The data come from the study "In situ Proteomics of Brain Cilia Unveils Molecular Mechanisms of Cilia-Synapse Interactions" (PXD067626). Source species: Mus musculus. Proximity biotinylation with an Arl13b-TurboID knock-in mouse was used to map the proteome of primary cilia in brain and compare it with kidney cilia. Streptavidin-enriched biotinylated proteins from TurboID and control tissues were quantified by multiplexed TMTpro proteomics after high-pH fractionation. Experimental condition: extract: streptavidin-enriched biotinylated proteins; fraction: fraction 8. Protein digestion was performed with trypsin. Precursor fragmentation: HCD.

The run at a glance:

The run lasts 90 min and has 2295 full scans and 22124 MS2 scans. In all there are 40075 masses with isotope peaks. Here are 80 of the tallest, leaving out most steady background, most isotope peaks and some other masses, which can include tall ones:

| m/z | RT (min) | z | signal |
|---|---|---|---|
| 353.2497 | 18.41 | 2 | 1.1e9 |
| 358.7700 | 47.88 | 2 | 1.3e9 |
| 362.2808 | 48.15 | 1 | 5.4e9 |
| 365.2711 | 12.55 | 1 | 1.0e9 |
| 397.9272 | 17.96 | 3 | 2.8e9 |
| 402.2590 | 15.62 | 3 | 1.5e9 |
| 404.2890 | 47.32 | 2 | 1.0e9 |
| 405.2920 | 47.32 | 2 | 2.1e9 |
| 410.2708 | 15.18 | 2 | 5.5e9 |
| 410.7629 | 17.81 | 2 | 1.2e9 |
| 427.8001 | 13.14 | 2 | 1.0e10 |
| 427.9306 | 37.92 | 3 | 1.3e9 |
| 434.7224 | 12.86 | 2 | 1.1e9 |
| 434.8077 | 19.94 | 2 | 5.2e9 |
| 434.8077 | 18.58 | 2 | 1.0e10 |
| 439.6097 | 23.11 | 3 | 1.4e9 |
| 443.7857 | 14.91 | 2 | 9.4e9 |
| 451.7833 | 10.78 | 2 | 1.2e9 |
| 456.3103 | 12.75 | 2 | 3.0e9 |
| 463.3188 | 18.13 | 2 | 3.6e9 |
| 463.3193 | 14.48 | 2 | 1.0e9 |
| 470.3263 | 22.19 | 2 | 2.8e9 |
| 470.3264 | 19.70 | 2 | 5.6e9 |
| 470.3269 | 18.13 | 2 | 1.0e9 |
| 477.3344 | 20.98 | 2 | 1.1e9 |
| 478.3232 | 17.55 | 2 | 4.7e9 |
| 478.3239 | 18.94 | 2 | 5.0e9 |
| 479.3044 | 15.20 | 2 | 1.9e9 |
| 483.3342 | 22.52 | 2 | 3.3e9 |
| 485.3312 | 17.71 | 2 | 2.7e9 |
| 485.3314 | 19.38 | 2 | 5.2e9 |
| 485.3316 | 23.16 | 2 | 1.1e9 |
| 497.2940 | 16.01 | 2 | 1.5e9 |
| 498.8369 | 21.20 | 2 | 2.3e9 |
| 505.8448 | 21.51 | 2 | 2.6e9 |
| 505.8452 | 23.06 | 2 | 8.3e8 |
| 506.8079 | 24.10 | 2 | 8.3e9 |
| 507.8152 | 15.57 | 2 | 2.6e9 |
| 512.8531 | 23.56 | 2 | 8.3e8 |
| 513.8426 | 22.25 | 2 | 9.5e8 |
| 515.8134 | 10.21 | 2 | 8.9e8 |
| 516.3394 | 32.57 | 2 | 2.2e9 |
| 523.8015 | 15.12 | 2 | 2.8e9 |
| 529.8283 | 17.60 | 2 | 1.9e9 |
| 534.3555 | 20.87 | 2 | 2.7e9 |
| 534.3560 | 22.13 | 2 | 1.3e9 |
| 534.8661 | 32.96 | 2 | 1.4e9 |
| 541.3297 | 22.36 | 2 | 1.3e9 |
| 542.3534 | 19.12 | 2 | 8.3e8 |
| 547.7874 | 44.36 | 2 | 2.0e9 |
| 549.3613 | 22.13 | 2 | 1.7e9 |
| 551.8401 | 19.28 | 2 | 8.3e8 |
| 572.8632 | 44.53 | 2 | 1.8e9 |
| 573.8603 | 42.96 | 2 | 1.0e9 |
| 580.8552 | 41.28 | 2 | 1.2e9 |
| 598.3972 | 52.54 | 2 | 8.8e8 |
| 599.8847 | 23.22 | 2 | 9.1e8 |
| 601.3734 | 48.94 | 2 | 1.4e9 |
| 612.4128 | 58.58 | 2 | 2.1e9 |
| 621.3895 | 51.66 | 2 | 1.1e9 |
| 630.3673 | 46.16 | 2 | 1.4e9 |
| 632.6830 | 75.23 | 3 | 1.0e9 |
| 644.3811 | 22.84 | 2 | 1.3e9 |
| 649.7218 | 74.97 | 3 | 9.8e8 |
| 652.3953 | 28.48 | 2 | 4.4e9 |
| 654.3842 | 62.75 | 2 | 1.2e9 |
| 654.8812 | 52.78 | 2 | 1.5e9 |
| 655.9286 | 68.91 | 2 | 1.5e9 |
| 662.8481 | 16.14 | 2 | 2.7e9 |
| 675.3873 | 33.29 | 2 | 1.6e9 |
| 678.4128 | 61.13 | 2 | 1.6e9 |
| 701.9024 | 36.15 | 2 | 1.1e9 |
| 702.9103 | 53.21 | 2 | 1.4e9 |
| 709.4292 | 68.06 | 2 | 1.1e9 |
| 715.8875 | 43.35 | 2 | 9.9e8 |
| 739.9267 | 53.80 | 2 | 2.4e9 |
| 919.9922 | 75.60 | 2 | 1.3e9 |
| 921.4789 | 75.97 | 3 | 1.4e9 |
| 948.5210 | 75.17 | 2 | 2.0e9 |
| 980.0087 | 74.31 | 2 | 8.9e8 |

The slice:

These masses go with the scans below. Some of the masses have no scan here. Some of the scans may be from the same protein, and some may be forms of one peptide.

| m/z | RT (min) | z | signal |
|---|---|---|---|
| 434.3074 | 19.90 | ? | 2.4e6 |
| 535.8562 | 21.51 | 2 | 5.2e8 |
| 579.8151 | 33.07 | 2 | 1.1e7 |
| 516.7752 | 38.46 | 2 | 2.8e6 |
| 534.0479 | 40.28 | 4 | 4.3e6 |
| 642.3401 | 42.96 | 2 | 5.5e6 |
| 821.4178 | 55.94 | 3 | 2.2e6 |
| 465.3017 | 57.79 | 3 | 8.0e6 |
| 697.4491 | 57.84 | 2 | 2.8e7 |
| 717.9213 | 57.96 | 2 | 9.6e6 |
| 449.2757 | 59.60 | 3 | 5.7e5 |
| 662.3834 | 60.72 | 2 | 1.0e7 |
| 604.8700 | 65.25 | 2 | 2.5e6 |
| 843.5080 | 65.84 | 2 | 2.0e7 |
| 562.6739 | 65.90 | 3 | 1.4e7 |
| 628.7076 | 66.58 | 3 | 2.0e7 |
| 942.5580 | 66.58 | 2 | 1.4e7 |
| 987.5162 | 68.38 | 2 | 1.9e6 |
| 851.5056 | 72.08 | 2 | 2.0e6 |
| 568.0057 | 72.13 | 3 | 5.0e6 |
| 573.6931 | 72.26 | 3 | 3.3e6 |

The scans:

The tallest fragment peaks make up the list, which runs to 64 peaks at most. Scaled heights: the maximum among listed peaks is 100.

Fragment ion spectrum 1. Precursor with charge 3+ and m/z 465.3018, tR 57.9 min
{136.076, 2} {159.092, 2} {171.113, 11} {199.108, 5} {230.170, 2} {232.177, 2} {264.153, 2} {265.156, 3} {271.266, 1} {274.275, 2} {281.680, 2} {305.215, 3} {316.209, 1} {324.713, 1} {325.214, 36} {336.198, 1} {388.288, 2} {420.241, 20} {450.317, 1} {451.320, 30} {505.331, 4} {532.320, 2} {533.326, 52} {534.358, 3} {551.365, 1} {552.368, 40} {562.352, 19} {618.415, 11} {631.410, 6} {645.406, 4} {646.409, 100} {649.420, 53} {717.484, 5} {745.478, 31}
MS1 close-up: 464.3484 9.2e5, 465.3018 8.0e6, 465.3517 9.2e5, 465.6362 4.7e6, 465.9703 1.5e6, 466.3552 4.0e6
Best match: [TMTpro]-DLLVPTK[TMTpro]
Confidence: 95%
Marked peaks:
171.113,int. PT-28
199.108,int. PT
305.215,whole tag
316.209,y3-18^2
325.214,y3^2
420.241,b1
451.320,y1
505.331,a2
533.326,b2
534.358,y2-18
552.368,y2
618.415,a3
631.410,y3-18
646.409,b3
649.420,y3
717.484,a4
745.478,b4

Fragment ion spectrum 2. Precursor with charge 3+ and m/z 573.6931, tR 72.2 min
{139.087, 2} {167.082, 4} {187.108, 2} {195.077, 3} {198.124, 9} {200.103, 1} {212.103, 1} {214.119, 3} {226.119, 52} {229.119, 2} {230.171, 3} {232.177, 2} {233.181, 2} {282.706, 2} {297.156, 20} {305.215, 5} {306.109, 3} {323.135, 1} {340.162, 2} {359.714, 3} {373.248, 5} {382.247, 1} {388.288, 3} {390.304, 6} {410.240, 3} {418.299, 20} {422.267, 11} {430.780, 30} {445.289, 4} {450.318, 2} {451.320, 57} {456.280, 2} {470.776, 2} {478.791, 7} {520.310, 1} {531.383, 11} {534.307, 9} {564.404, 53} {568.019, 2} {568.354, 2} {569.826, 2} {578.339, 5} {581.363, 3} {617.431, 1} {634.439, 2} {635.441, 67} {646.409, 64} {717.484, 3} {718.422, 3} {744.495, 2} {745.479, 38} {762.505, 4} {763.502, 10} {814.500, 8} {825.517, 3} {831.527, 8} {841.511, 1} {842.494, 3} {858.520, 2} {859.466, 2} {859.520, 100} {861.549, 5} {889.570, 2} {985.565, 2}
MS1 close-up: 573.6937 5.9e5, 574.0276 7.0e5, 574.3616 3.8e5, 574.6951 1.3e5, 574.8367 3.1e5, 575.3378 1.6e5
Best match: [TMTpro]-ILDVNPQALK[TMTpro]
Confidence: 99%
Marked peaks:
198.124,int. PQ-28
200.103,int. QA
212.103,int. NP
214.119,int. VN
226.119,int. PQ
229.119,int. LD
282.706,y2^2
297.156,int. PQA
305.215,whole tag
340.162,int. NPQ
390.304,a1
410.240,int. PQAL
418.299,b1
422.267,y5-17^2
430.780,y5^2
451.320,y1
531.383,b2
564.404,y2
568.019,precursor-17^3
568.354,precursor-17^3+i
617.431,y3-18
635.441,y3
646.409,b3
717.484,a4
745.479,b4
763.502,y4
831.527,a5
841.511,b5-18
842.494,b5-17
859.520,b5

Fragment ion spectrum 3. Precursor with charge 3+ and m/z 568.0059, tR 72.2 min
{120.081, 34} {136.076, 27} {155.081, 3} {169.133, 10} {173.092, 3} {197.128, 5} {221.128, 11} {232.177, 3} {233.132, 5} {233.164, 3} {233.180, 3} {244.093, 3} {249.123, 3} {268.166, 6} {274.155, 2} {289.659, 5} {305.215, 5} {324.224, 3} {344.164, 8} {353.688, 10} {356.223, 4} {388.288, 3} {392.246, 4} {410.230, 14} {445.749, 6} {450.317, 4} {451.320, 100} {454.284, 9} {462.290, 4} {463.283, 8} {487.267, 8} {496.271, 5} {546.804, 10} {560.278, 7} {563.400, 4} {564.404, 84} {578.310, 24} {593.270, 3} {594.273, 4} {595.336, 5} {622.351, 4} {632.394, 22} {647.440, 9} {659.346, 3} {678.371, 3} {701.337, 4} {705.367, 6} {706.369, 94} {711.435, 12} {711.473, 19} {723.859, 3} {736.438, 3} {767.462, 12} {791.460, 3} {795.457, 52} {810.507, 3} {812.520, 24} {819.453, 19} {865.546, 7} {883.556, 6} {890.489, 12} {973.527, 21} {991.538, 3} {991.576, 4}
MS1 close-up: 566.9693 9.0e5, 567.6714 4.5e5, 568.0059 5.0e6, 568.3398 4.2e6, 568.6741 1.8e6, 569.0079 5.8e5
Best match: [TMTpro]-SADQLATFLK[TMTpro]
Confidence: 99%
Marked peaks:
120.081,imm(F)
155.081,int. AT-18
173.092,int. AT
221.128,int. TF-28
244.093,int. DQ
249.123,int. TF
305.215,whole tag
392.246,b1
451.320,y1
463.283,b2
564.404,y2
578.310,b3
678.371,a4
706.369,b4
711.473,y3
791.460,a5
812.520,y4
819.453,b5
865.546,y5-18
883.556,y5
890.489,b6
973.527,b7-18
991.538,b7

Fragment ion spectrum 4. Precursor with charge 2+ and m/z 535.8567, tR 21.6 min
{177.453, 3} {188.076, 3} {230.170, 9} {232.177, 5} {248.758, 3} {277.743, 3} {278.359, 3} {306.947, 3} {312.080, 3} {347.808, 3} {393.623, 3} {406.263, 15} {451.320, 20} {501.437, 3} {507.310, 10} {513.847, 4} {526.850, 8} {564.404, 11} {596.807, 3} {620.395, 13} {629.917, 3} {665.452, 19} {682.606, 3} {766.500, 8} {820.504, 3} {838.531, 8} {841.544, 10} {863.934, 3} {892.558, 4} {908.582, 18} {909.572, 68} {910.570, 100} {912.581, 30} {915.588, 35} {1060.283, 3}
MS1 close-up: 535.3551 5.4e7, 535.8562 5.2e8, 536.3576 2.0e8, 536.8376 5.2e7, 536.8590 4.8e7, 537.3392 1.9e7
Best match: no confident match

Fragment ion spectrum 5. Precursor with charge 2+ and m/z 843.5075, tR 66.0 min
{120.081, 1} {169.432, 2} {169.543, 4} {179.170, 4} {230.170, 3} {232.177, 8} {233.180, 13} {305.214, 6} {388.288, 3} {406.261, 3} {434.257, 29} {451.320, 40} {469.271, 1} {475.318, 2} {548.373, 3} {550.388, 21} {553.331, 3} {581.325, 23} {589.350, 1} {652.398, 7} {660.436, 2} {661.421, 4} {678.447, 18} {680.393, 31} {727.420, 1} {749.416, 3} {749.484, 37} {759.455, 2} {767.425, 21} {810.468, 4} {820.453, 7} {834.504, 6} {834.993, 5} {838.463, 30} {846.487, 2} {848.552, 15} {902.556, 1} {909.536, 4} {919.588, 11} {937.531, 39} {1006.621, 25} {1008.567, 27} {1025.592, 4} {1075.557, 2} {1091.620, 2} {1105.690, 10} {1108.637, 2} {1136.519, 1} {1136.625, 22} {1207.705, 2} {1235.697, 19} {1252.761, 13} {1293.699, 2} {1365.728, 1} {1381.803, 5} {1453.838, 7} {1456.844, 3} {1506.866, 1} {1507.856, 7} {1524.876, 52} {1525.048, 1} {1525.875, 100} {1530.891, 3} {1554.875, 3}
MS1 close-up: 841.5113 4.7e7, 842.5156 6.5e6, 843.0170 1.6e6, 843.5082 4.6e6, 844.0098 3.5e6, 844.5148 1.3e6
Best match: [TMTpro]-EFVSAVAQVK[TMTpro]
Confidence: 99%
Marked peaks:
120.081,imm(F)
305.214,whole tag
406.261,a1
434.257,b1
451.320,y1
550.388,y2
553.331,a2
581.325,b2
652.398,a3
660.436,y3-18
661.421,y3-17
678.447,y3
680.393,b3
749.416,b4-18
749.484,y4
767.425,b4
810.468,a5
820.453,b5-18
834.504,precursor-18^2
834.993,precursor-17^2
838.463,b5
848.552,y5
902.556,y6-17
909.536,a6
919.588,y6
937.531,b6
1006.621,y7
1008.567,b7
1105.690,y8
1108.637,a8
1136.625,b8
1207.705,a9
1235.697,b9
1252.761,y9

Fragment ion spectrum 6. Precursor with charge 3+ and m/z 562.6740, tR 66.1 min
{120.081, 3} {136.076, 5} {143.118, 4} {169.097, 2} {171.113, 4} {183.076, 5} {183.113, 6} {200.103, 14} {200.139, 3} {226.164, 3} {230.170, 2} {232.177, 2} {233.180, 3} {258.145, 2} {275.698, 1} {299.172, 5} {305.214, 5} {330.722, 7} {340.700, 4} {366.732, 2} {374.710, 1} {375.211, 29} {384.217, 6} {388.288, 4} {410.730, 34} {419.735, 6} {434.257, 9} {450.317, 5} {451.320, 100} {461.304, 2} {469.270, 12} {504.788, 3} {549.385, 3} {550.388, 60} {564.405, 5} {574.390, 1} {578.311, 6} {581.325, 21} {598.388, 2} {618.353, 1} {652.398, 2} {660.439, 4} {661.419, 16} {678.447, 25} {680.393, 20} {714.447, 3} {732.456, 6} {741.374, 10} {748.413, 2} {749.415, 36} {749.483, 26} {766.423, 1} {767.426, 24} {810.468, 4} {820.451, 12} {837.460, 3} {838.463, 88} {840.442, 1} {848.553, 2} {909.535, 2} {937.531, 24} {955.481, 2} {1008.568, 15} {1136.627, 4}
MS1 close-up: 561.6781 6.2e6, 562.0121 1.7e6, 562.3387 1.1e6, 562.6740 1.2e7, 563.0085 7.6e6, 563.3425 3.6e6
Same neutral mass as scan 5, in a different charge state and at about the same time. Shared peaks include that scan's b6, b7, b8, y1, y2, y3, y4 and y5.
Best match: [TMTpro]-EFVSAVAQVK[TMTpro]
Confidence: 99%
Marked peaks:
120.081,imm(F)
143.118,int. AV-28
171.113,int. AV
200.103,int. AQ
226.164,y1^2
258.145,int. VSA
275.698,y2^2
299.172,int. VAQ
305.214,whole tag
366.732,y4-17^2
434.257,b1
451.320,y1
550.388,y2
581.325,b2
652.398,a3
660.439,y3-18
661.419,y3-17
678.447,y3
680.393,b3
732.456,y4-17
749.415,b4-18
749.483,y4
767.426,b4
810.468,a5
820.451,b5-18
838.463,b5
848.553,y5
909.535,a6
937.531,b6
1008.568,b7
1136.627,b8

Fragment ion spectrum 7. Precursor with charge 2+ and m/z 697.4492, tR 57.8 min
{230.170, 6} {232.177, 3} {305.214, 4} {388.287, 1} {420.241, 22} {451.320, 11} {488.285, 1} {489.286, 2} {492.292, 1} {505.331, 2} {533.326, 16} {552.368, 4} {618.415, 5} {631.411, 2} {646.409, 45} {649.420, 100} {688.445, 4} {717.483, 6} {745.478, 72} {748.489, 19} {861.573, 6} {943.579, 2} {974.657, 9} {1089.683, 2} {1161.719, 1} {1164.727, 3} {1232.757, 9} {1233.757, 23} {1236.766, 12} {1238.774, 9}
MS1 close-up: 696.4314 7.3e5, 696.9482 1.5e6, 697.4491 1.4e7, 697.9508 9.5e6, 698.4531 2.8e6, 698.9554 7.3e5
Same neutral mass as scan 1, in a different charge state and at about the same time. The peaks in common include scan 1's b1, b2, b3, b4, y1, y2 and y3.
Best match: [TMTpro]-DLLVPTK[TMTpro]
Confidence: 90%
Marked peaks:
305.214,whole tag
420.241,b1
451.320,y1
505.331,a2
533.326,b2
552.368,y2
618.415,a3
631.411,y3-18
646.409,b3
649.420,y3
688.445,precursor-18^2
717.483,a4
745.478,b4
748.489,y4
861.573,y5
943.579,b6
974.657,y6

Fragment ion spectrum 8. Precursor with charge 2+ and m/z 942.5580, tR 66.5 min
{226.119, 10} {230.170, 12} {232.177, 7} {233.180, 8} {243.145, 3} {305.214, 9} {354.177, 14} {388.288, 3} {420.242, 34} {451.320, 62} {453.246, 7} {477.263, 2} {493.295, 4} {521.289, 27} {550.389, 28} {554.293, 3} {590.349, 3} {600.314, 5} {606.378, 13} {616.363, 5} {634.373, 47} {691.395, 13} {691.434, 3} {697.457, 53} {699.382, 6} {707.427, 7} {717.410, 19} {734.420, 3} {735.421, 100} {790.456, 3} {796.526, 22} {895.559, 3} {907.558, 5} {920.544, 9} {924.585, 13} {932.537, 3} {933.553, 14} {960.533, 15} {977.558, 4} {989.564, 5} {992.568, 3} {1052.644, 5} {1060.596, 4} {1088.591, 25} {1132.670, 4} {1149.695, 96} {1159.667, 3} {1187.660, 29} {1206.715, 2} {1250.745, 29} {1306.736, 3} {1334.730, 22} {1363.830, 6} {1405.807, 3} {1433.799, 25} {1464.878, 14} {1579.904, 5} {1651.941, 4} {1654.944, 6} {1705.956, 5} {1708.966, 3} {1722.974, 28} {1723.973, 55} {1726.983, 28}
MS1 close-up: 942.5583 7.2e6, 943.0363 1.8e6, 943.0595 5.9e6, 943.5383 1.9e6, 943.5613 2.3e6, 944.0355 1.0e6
Best match: [TMTpro]-DTITPQQVFVK[TMTpro]
Confidence: 99%
Marked peaks:
226.119,int. PQ
305.214,whole tag
354.177,int. PQQ
420.242,b1
451.320,y1
453.246,int. PQQV
493.295,a2
521.289,b2
550.389,y2
600.314,int. PQQVF
606.378,a3
616.363,b3-18
634.373,b3
697.457,y3
699.382,int. PQQVFV
707.427,a4
717.410,b4-18
735.421,b4
796.526,y4
907.558,y5-17
924.585,y5
932.537,a6
933.553,precursor-18^2
960.533,b6
1052.644,y6
1060.596,a7
1088.591,b7
1132.670,y7-17
1149.695,y7
1159.667,a8
1187.660,b8
1250.745,y8
1306.736,a9
1334.730,b9
1363.830,y9
1405.807,a10
1433.799,b10
1464.878,y10

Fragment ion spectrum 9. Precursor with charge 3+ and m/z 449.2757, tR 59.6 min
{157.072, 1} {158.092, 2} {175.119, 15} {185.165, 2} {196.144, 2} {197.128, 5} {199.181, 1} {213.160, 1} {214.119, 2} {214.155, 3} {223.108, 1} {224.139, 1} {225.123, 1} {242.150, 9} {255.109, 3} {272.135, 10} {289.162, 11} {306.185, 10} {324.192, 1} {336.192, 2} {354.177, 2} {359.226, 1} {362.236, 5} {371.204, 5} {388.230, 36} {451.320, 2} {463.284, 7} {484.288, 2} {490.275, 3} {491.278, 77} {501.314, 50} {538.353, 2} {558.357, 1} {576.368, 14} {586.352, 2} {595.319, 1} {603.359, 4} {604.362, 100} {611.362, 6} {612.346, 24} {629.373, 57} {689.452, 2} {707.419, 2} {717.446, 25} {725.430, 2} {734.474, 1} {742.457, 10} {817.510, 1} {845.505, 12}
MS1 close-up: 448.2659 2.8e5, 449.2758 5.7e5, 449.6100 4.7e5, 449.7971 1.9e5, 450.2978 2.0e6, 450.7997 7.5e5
Best match: [TMTpro]-GEILQIVNR
Confidence: 99%
Marked peaks:
158.092,y1-17
175.119,y1
185.165,int. IV-28
213.160,int. IV
214.119,int. VN
214.155,int. LQ-28
242.150,int. LQ
272.135,y2-17
289.162,y2
362.236,b1
371.204,y3-17
388.230,y3
463.284,a2
484.288,y4-17
491.278,b2
501.314,y4
576.368,a3
586.352,b3-18
604.362,b3
612.346,y5-17
629.373,y5
689.452,a4
717.446,b4
725.430,y6-17
742.457,y6
817.510,a5
845.505,b5

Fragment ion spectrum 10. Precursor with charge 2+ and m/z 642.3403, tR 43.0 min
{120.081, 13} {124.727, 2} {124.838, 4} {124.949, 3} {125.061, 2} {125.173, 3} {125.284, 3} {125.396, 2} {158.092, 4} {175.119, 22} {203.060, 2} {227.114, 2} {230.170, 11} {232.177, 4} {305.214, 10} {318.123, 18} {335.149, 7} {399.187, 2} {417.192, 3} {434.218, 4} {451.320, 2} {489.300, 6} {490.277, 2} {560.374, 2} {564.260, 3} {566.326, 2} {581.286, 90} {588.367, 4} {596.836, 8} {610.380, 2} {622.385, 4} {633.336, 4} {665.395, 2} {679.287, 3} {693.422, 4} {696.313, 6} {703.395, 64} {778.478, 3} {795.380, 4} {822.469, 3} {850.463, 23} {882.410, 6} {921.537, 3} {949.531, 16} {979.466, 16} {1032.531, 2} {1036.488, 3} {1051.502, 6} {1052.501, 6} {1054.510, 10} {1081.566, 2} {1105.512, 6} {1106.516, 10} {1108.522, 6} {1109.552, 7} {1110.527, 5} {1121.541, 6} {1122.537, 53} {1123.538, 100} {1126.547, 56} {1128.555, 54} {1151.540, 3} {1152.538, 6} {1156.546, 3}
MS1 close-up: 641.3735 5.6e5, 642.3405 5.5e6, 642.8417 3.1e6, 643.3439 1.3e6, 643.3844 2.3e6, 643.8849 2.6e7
Best match: [TMTpro]-PSVDFVC[Carbamidomethyl]R
Confidence: 99%
Marked peaks:
120.081,imm(F)
158.092,y1-17
175.119,y1
305.214,whole tag
318.123,y2-17
335.149,y2
417.192,y3-17
434.218,y3
489.300,b2
560.374,a3
564.260,y4-17
581.286,y4
588.367,b3
633.336,precursor-18^2
679.287,y5-17
696.313,y5
703.395,b4
795.380,y6
822.469,a5
850.463,b5
882.410,y7
921.537,a6
949.531,b6
1081.566,a7
1109.552,b7

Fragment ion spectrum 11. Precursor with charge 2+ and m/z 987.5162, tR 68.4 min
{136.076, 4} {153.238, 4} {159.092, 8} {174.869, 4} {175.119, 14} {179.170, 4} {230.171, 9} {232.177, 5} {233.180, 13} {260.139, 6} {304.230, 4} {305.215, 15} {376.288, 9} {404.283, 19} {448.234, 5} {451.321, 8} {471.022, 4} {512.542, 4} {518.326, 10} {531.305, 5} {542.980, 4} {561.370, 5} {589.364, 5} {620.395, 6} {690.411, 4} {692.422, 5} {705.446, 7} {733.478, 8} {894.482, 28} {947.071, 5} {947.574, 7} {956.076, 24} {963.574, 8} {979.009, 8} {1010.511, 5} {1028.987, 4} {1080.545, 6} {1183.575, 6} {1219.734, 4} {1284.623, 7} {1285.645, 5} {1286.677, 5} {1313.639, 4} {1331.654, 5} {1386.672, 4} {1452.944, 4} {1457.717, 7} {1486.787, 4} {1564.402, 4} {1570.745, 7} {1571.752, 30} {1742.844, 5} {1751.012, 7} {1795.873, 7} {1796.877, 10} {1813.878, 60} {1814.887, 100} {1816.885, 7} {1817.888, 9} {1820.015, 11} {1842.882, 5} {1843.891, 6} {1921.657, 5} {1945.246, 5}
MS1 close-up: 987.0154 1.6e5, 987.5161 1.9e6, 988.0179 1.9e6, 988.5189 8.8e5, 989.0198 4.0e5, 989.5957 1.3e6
Best match: [TMTpro]-VNATTSSDSYIGLWR
Confidence: 95%
Marked peaks:
136.076,imm(Y)
159.092,imm(W)
175.119,y1
305.215,whole tag
376.288,a1
404.283,b1
518.326,b2
531.305,y4
561.370,a3
589.364,b3
690.411,b4
894.482,y7
979.009,precursor-17^2
1080.545,b8
1183.575,y10
1284.623,y11
1570.745,y14

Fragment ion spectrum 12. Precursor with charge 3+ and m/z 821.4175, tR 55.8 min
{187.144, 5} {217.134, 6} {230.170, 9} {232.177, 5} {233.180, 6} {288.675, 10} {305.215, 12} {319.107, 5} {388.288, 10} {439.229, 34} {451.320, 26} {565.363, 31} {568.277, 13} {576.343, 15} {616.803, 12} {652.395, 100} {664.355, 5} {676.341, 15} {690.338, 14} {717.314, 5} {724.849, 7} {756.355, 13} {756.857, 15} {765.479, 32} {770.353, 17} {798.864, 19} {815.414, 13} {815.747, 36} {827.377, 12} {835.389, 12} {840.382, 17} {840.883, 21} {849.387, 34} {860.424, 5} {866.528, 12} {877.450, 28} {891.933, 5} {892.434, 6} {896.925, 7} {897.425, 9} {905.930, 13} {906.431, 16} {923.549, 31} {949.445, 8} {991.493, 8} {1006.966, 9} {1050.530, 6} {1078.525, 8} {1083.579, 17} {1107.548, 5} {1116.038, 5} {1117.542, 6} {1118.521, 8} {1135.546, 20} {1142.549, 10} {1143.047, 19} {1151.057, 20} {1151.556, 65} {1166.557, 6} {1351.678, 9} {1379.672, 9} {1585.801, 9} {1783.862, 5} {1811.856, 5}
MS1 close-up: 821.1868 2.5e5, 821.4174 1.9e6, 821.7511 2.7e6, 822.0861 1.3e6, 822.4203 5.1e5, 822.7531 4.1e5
Best match: [TMTpro]-RDWDNSGPFC[Carbamidomethyl]GTISNK[TMTpro]
Confidence: 99%
Marked peaks:
288.675,b2^2
305.215,whole tag
319.107,int. C[Carbamidomethyl]GT
439.229,b4^2
451.320,y1
565.363,y2
568.277,b7^2
576.343,b2
616.803,b8^2
652.395,y3
664.355,y9^2
690.338,b9^2
765.479,y4
770.353,b10^2
798.864,b11^2
815.414,precursor-18^3
815.747,precursor-17^3
840.382,b12-18^2
840.883,b12-18^2+i
849.387,b12^2
860.424,b4-17
866.528,y5
877.450,b4
896.925,b13-18^2
897.425,b13-18^2+i
905.930,b13^2
906.431,b13^2+i
923.549,y6
949.445,b14^2
991.493,b5
1050.530,a6
1078.525,b6
1083.579,y7
1107.548,a7
1117.542,b7-18
1118.521,b7-17
1135.546,b7
1351.678,a9
1379.672,b9
1585.801,y12

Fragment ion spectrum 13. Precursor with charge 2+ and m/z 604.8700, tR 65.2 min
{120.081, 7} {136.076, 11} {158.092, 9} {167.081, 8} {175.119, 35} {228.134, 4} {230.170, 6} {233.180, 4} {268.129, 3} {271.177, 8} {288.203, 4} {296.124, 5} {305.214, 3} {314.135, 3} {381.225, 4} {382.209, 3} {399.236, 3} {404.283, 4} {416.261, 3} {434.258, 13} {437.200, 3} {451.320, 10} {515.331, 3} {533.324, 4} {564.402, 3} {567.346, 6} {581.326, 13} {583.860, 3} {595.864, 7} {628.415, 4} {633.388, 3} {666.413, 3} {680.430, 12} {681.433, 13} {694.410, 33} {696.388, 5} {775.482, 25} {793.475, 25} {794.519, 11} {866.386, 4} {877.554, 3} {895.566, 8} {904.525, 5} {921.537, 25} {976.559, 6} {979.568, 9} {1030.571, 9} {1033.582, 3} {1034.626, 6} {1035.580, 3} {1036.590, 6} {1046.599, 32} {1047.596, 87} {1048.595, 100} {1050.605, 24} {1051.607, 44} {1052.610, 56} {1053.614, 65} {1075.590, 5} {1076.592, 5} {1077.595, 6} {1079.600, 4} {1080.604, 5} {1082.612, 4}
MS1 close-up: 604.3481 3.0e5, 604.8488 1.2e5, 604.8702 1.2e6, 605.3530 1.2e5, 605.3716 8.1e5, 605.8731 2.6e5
Best match: [TMTpro]-EFLVQLR
Confidence: 99%
Marked peaks:
120.081,imm(F)
158.092,y1-17
175.119,y1
271.177,y2-17
288.203,y2
305.214,whole tag
399.236,y3-17
416.261,y3
434.258,b1
515.331,y4
581.326,b2
595.864,precursor-18^2
628.415,y5
666.413,a3
694.410,b3
775.482,y6
793.475,b4
921.537,b5
1034.626,b6

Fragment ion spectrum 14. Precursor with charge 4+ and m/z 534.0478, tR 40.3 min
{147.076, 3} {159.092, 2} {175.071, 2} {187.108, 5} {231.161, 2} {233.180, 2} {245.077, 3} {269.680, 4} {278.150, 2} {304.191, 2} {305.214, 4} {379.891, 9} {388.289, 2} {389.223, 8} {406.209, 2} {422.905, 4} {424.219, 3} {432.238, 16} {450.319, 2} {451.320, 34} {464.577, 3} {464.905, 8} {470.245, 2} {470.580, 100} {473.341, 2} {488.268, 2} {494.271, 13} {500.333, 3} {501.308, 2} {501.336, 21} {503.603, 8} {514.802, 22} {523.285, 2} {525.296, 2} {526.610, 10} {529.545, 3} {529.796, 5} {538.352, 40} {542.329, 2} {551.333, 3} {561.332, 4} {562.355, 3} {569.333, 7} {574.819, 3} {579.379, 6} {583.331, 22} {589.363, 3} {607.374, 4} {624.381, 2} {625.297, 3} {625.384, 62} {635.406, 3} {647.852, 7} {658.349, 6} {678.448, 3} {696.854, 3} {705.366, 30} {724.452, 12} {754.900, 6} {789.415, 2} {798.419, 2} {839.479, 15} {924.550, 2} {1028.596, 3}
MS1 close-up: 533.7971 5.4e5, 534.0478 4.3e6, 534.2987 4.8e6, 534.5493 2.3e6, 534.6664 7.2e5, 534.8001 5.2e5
Best match: [TMTpro]-RGPLWNHEDVSSK[TMTpro]
Confidence: 99%
Marked peaks:
147.076,int. SS-28
159.092,imm(W)
175.071,int. SS
187.108,int. VS
231.161,b1^2
245.077,int. ED
269.680,y2^2
304.191,y3-18^2
305.214,whole tag
389.223,b7^3
432.238,b8^3
451.320,y1
470.580,b9^3
501.308,b2-17
503.603,b10^3
514.802,b6^2
529.545,precursor-18^4
529.796,precursor-17^4
538.352,y2
574.819,b7-17^2
583.331,b7^2
607.374,y3-18
625.384,y3
647.852,b8^2
696.854,b9-17^2
705.366,b9^2
724.452,y4
754.900,b10^2
789.415,b11-18^2
798.419,b11^2
839.479,y5
1028.596,b6

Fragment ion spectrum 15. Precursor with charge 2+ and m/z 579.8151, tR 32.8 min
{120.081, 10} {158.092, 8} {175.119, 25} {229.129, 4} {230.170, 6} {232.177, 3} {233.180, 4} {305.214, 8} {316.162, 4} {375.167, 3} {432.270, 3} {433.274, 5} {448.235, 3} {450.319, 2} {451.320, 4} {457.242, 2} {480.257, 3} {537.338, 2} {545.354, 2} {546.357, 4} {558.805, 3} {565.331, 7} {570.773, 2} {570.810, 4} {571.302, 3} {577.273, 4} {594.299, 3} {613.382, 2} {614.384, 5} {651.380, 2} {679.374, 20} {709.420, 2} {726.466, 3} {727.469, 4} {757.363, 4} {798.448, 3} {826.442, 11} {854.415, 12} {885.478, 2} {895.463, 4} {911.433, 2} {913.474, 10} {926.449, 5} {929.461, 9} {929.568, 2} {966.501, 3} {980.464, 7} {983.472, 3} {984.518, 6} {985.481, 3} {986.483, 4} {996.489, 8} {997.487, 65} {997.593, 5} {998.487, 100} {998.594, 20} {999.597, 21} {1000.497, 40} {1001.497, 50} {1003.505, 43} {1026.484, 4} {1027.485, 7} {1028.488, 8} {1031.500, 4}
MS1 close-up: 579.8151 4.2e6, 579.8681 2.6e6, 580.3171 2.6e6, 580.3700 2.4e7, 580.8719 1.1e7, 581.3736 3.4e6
Best match: [TMTpro]-PYNFSAR
Confidence: 99%
Marked peaks:
120.081,imm(F)
158.092,y1-17
175.119,y1
229.129,y2-17
305.214,whole tag
316.162,y3-17
480.257,y4
537.338,a2
565.331,b2
570.810,precursor-18^2
571.302,precursor-17^2
577.273,y5-17
594.299,y5
651.380,a3
679.374,b3
757.363,y6
798.448,a4
826.442,b4
885.478,a5
895.463,b5-18
913.474,b5
966.501,b6-18
984.518,b6

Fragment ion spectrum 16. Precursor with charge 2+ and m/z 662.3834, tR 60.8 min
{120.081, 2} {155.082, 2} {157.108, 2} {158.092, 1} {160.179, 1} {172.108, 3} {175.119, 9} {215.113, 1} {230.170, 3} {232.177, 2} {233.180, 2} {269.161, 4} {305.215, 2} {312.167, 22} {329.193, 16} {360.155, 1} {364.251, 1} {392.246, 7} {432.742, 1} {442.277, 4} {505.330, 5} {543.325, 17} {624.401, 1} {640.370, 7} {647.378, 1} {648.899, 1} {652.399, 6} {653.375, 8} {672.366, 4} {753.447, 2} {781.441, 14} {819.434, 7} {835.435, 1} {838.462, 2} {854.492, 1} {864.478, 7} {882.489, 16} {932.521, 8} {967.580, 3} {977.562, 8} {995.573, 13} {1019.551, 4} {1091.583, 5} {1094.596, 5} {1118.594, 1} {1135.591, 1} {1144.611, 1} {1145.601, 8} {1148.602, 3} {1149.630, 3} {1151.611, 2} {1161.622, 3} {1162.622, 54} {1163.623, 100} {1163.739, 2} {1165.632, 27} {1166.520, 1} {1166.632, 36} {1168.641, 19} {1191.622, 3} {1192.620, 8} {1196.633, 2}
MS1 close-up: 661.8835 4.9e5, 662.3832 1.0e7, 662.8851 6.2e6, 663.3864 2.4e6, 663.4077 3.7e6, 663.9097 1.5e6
Best match: [TMTpro]-SLFETLPGR
Confidence: 99%
Marked peaks:
120.081,imm(F)
157.108,y1-18
158.092,y1-17
175.119,y1
215.113,y2-17
305.215,whole tag
312.167,y3-17
329.193,y3
364.251,a1
392.246,b1
442.277,y4
505.330,b2
543.325,y5
624.401,a3
652.399,b3
653.375,precursor-18^2
672.366,y6
753.447,a4
781.441,b4
819.434,y7
854.492,a5
864.478,b5-18
882.489,b5
932.521,y8
967.580,a6
977.562,b6-18
995.573,b6

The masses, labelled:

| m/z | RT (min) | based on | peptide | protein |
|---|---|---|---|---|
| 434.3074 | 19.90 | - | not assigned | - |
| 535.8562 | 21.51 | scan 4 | not assigned | - |
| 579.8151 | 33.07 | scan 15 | [TMTpro]-PYNFSAR | Farsa |
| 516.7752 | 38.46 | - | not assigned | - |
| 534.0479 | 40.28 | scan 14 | [TMTpro]-RGPLWNHEDVSSK[TMTpro] | Fryl |
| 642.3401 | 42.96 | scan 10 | [TMTpro]-PSVDFVC[Carbamidomethyl]R | Lancl1 |
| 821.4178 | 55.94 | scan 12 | [TMTpro]-RDWDNSGPFC[Carbamidomethyl]GTISNK[TMTpro] | Pals2 |
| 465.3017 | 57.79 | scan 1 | [TMTpro]-DLLVPTK[TMTpro] | Lancl1 (or a close relative) |
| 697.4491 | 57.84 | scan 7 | [TMTpro]-DLLVPTK[TMTpro] | Lancl1 (or a close relative) |
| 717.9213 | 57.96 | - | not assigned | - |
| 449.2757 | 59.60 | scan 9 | [TMTpro]-GEILQIVNR | Pals2 |
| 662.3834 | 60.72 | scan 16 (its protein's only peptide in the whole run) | [TMTpro]-SLFETLPGR | Ints10 (rests on one peptide) |
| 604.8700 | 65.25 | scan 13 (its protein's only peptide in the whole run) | [TMTpro]-EFLVQLR | Trim9 (rests on one peptide) |
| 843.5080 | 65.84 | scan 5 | [TMTpro]-EFVSAVAQVK[TMTpro] | Fryl |
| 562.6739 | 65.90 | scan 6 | [TMTpro]-EFVSAVAQVK[TMTpro] | Fryl |
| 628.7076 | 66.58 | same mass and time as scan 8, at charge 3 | [TMTpro]-DTITPQQVFVK[TMTpro] | a variant or close relative of Pals2 |
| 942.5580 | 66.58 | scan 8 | [TMTpro]-DTITPQQVFVK[TMTpro] | a variant or close relative of Pals2 |
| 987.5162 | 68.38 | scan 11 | [TMTpro]-VNATTSSDSYIGLWR | Fryl |
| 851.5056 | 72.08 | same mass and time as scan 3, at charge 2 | [TMTpro]-SADQLATFLK[TMTpro] | Fryl |
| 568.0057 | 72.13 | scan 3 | [TMTpro]-SADQLATFLK[TMTpro] | Fryl |
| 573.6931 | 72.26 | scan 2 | [TMTpro]-ILDVNPQALK[TMTpro] | Pals2 |

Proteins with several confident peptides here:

- Scans 1, 7 and 10: 2 peptides of Glutathione S-transferase LANCL1 (Lancl1, O89112). These scans cover residues 246-253 and 385-391 of its 399 residues. 1 of the peptides could also come from a close relative.
- Scans 2, 8, 9 and 12: 4 peptides of Protein PALS2 (Pals2, Q9JLB0) or of its close relatives.
- Scans 3, 5, 6, 11 and 14: 4 peptides of FRY like transcription coactivator (Fryl, F8VQ05). These scans cover residues 851-865, 1763-1775, 1781-1790 and 2910-2919 of its 3007 residues.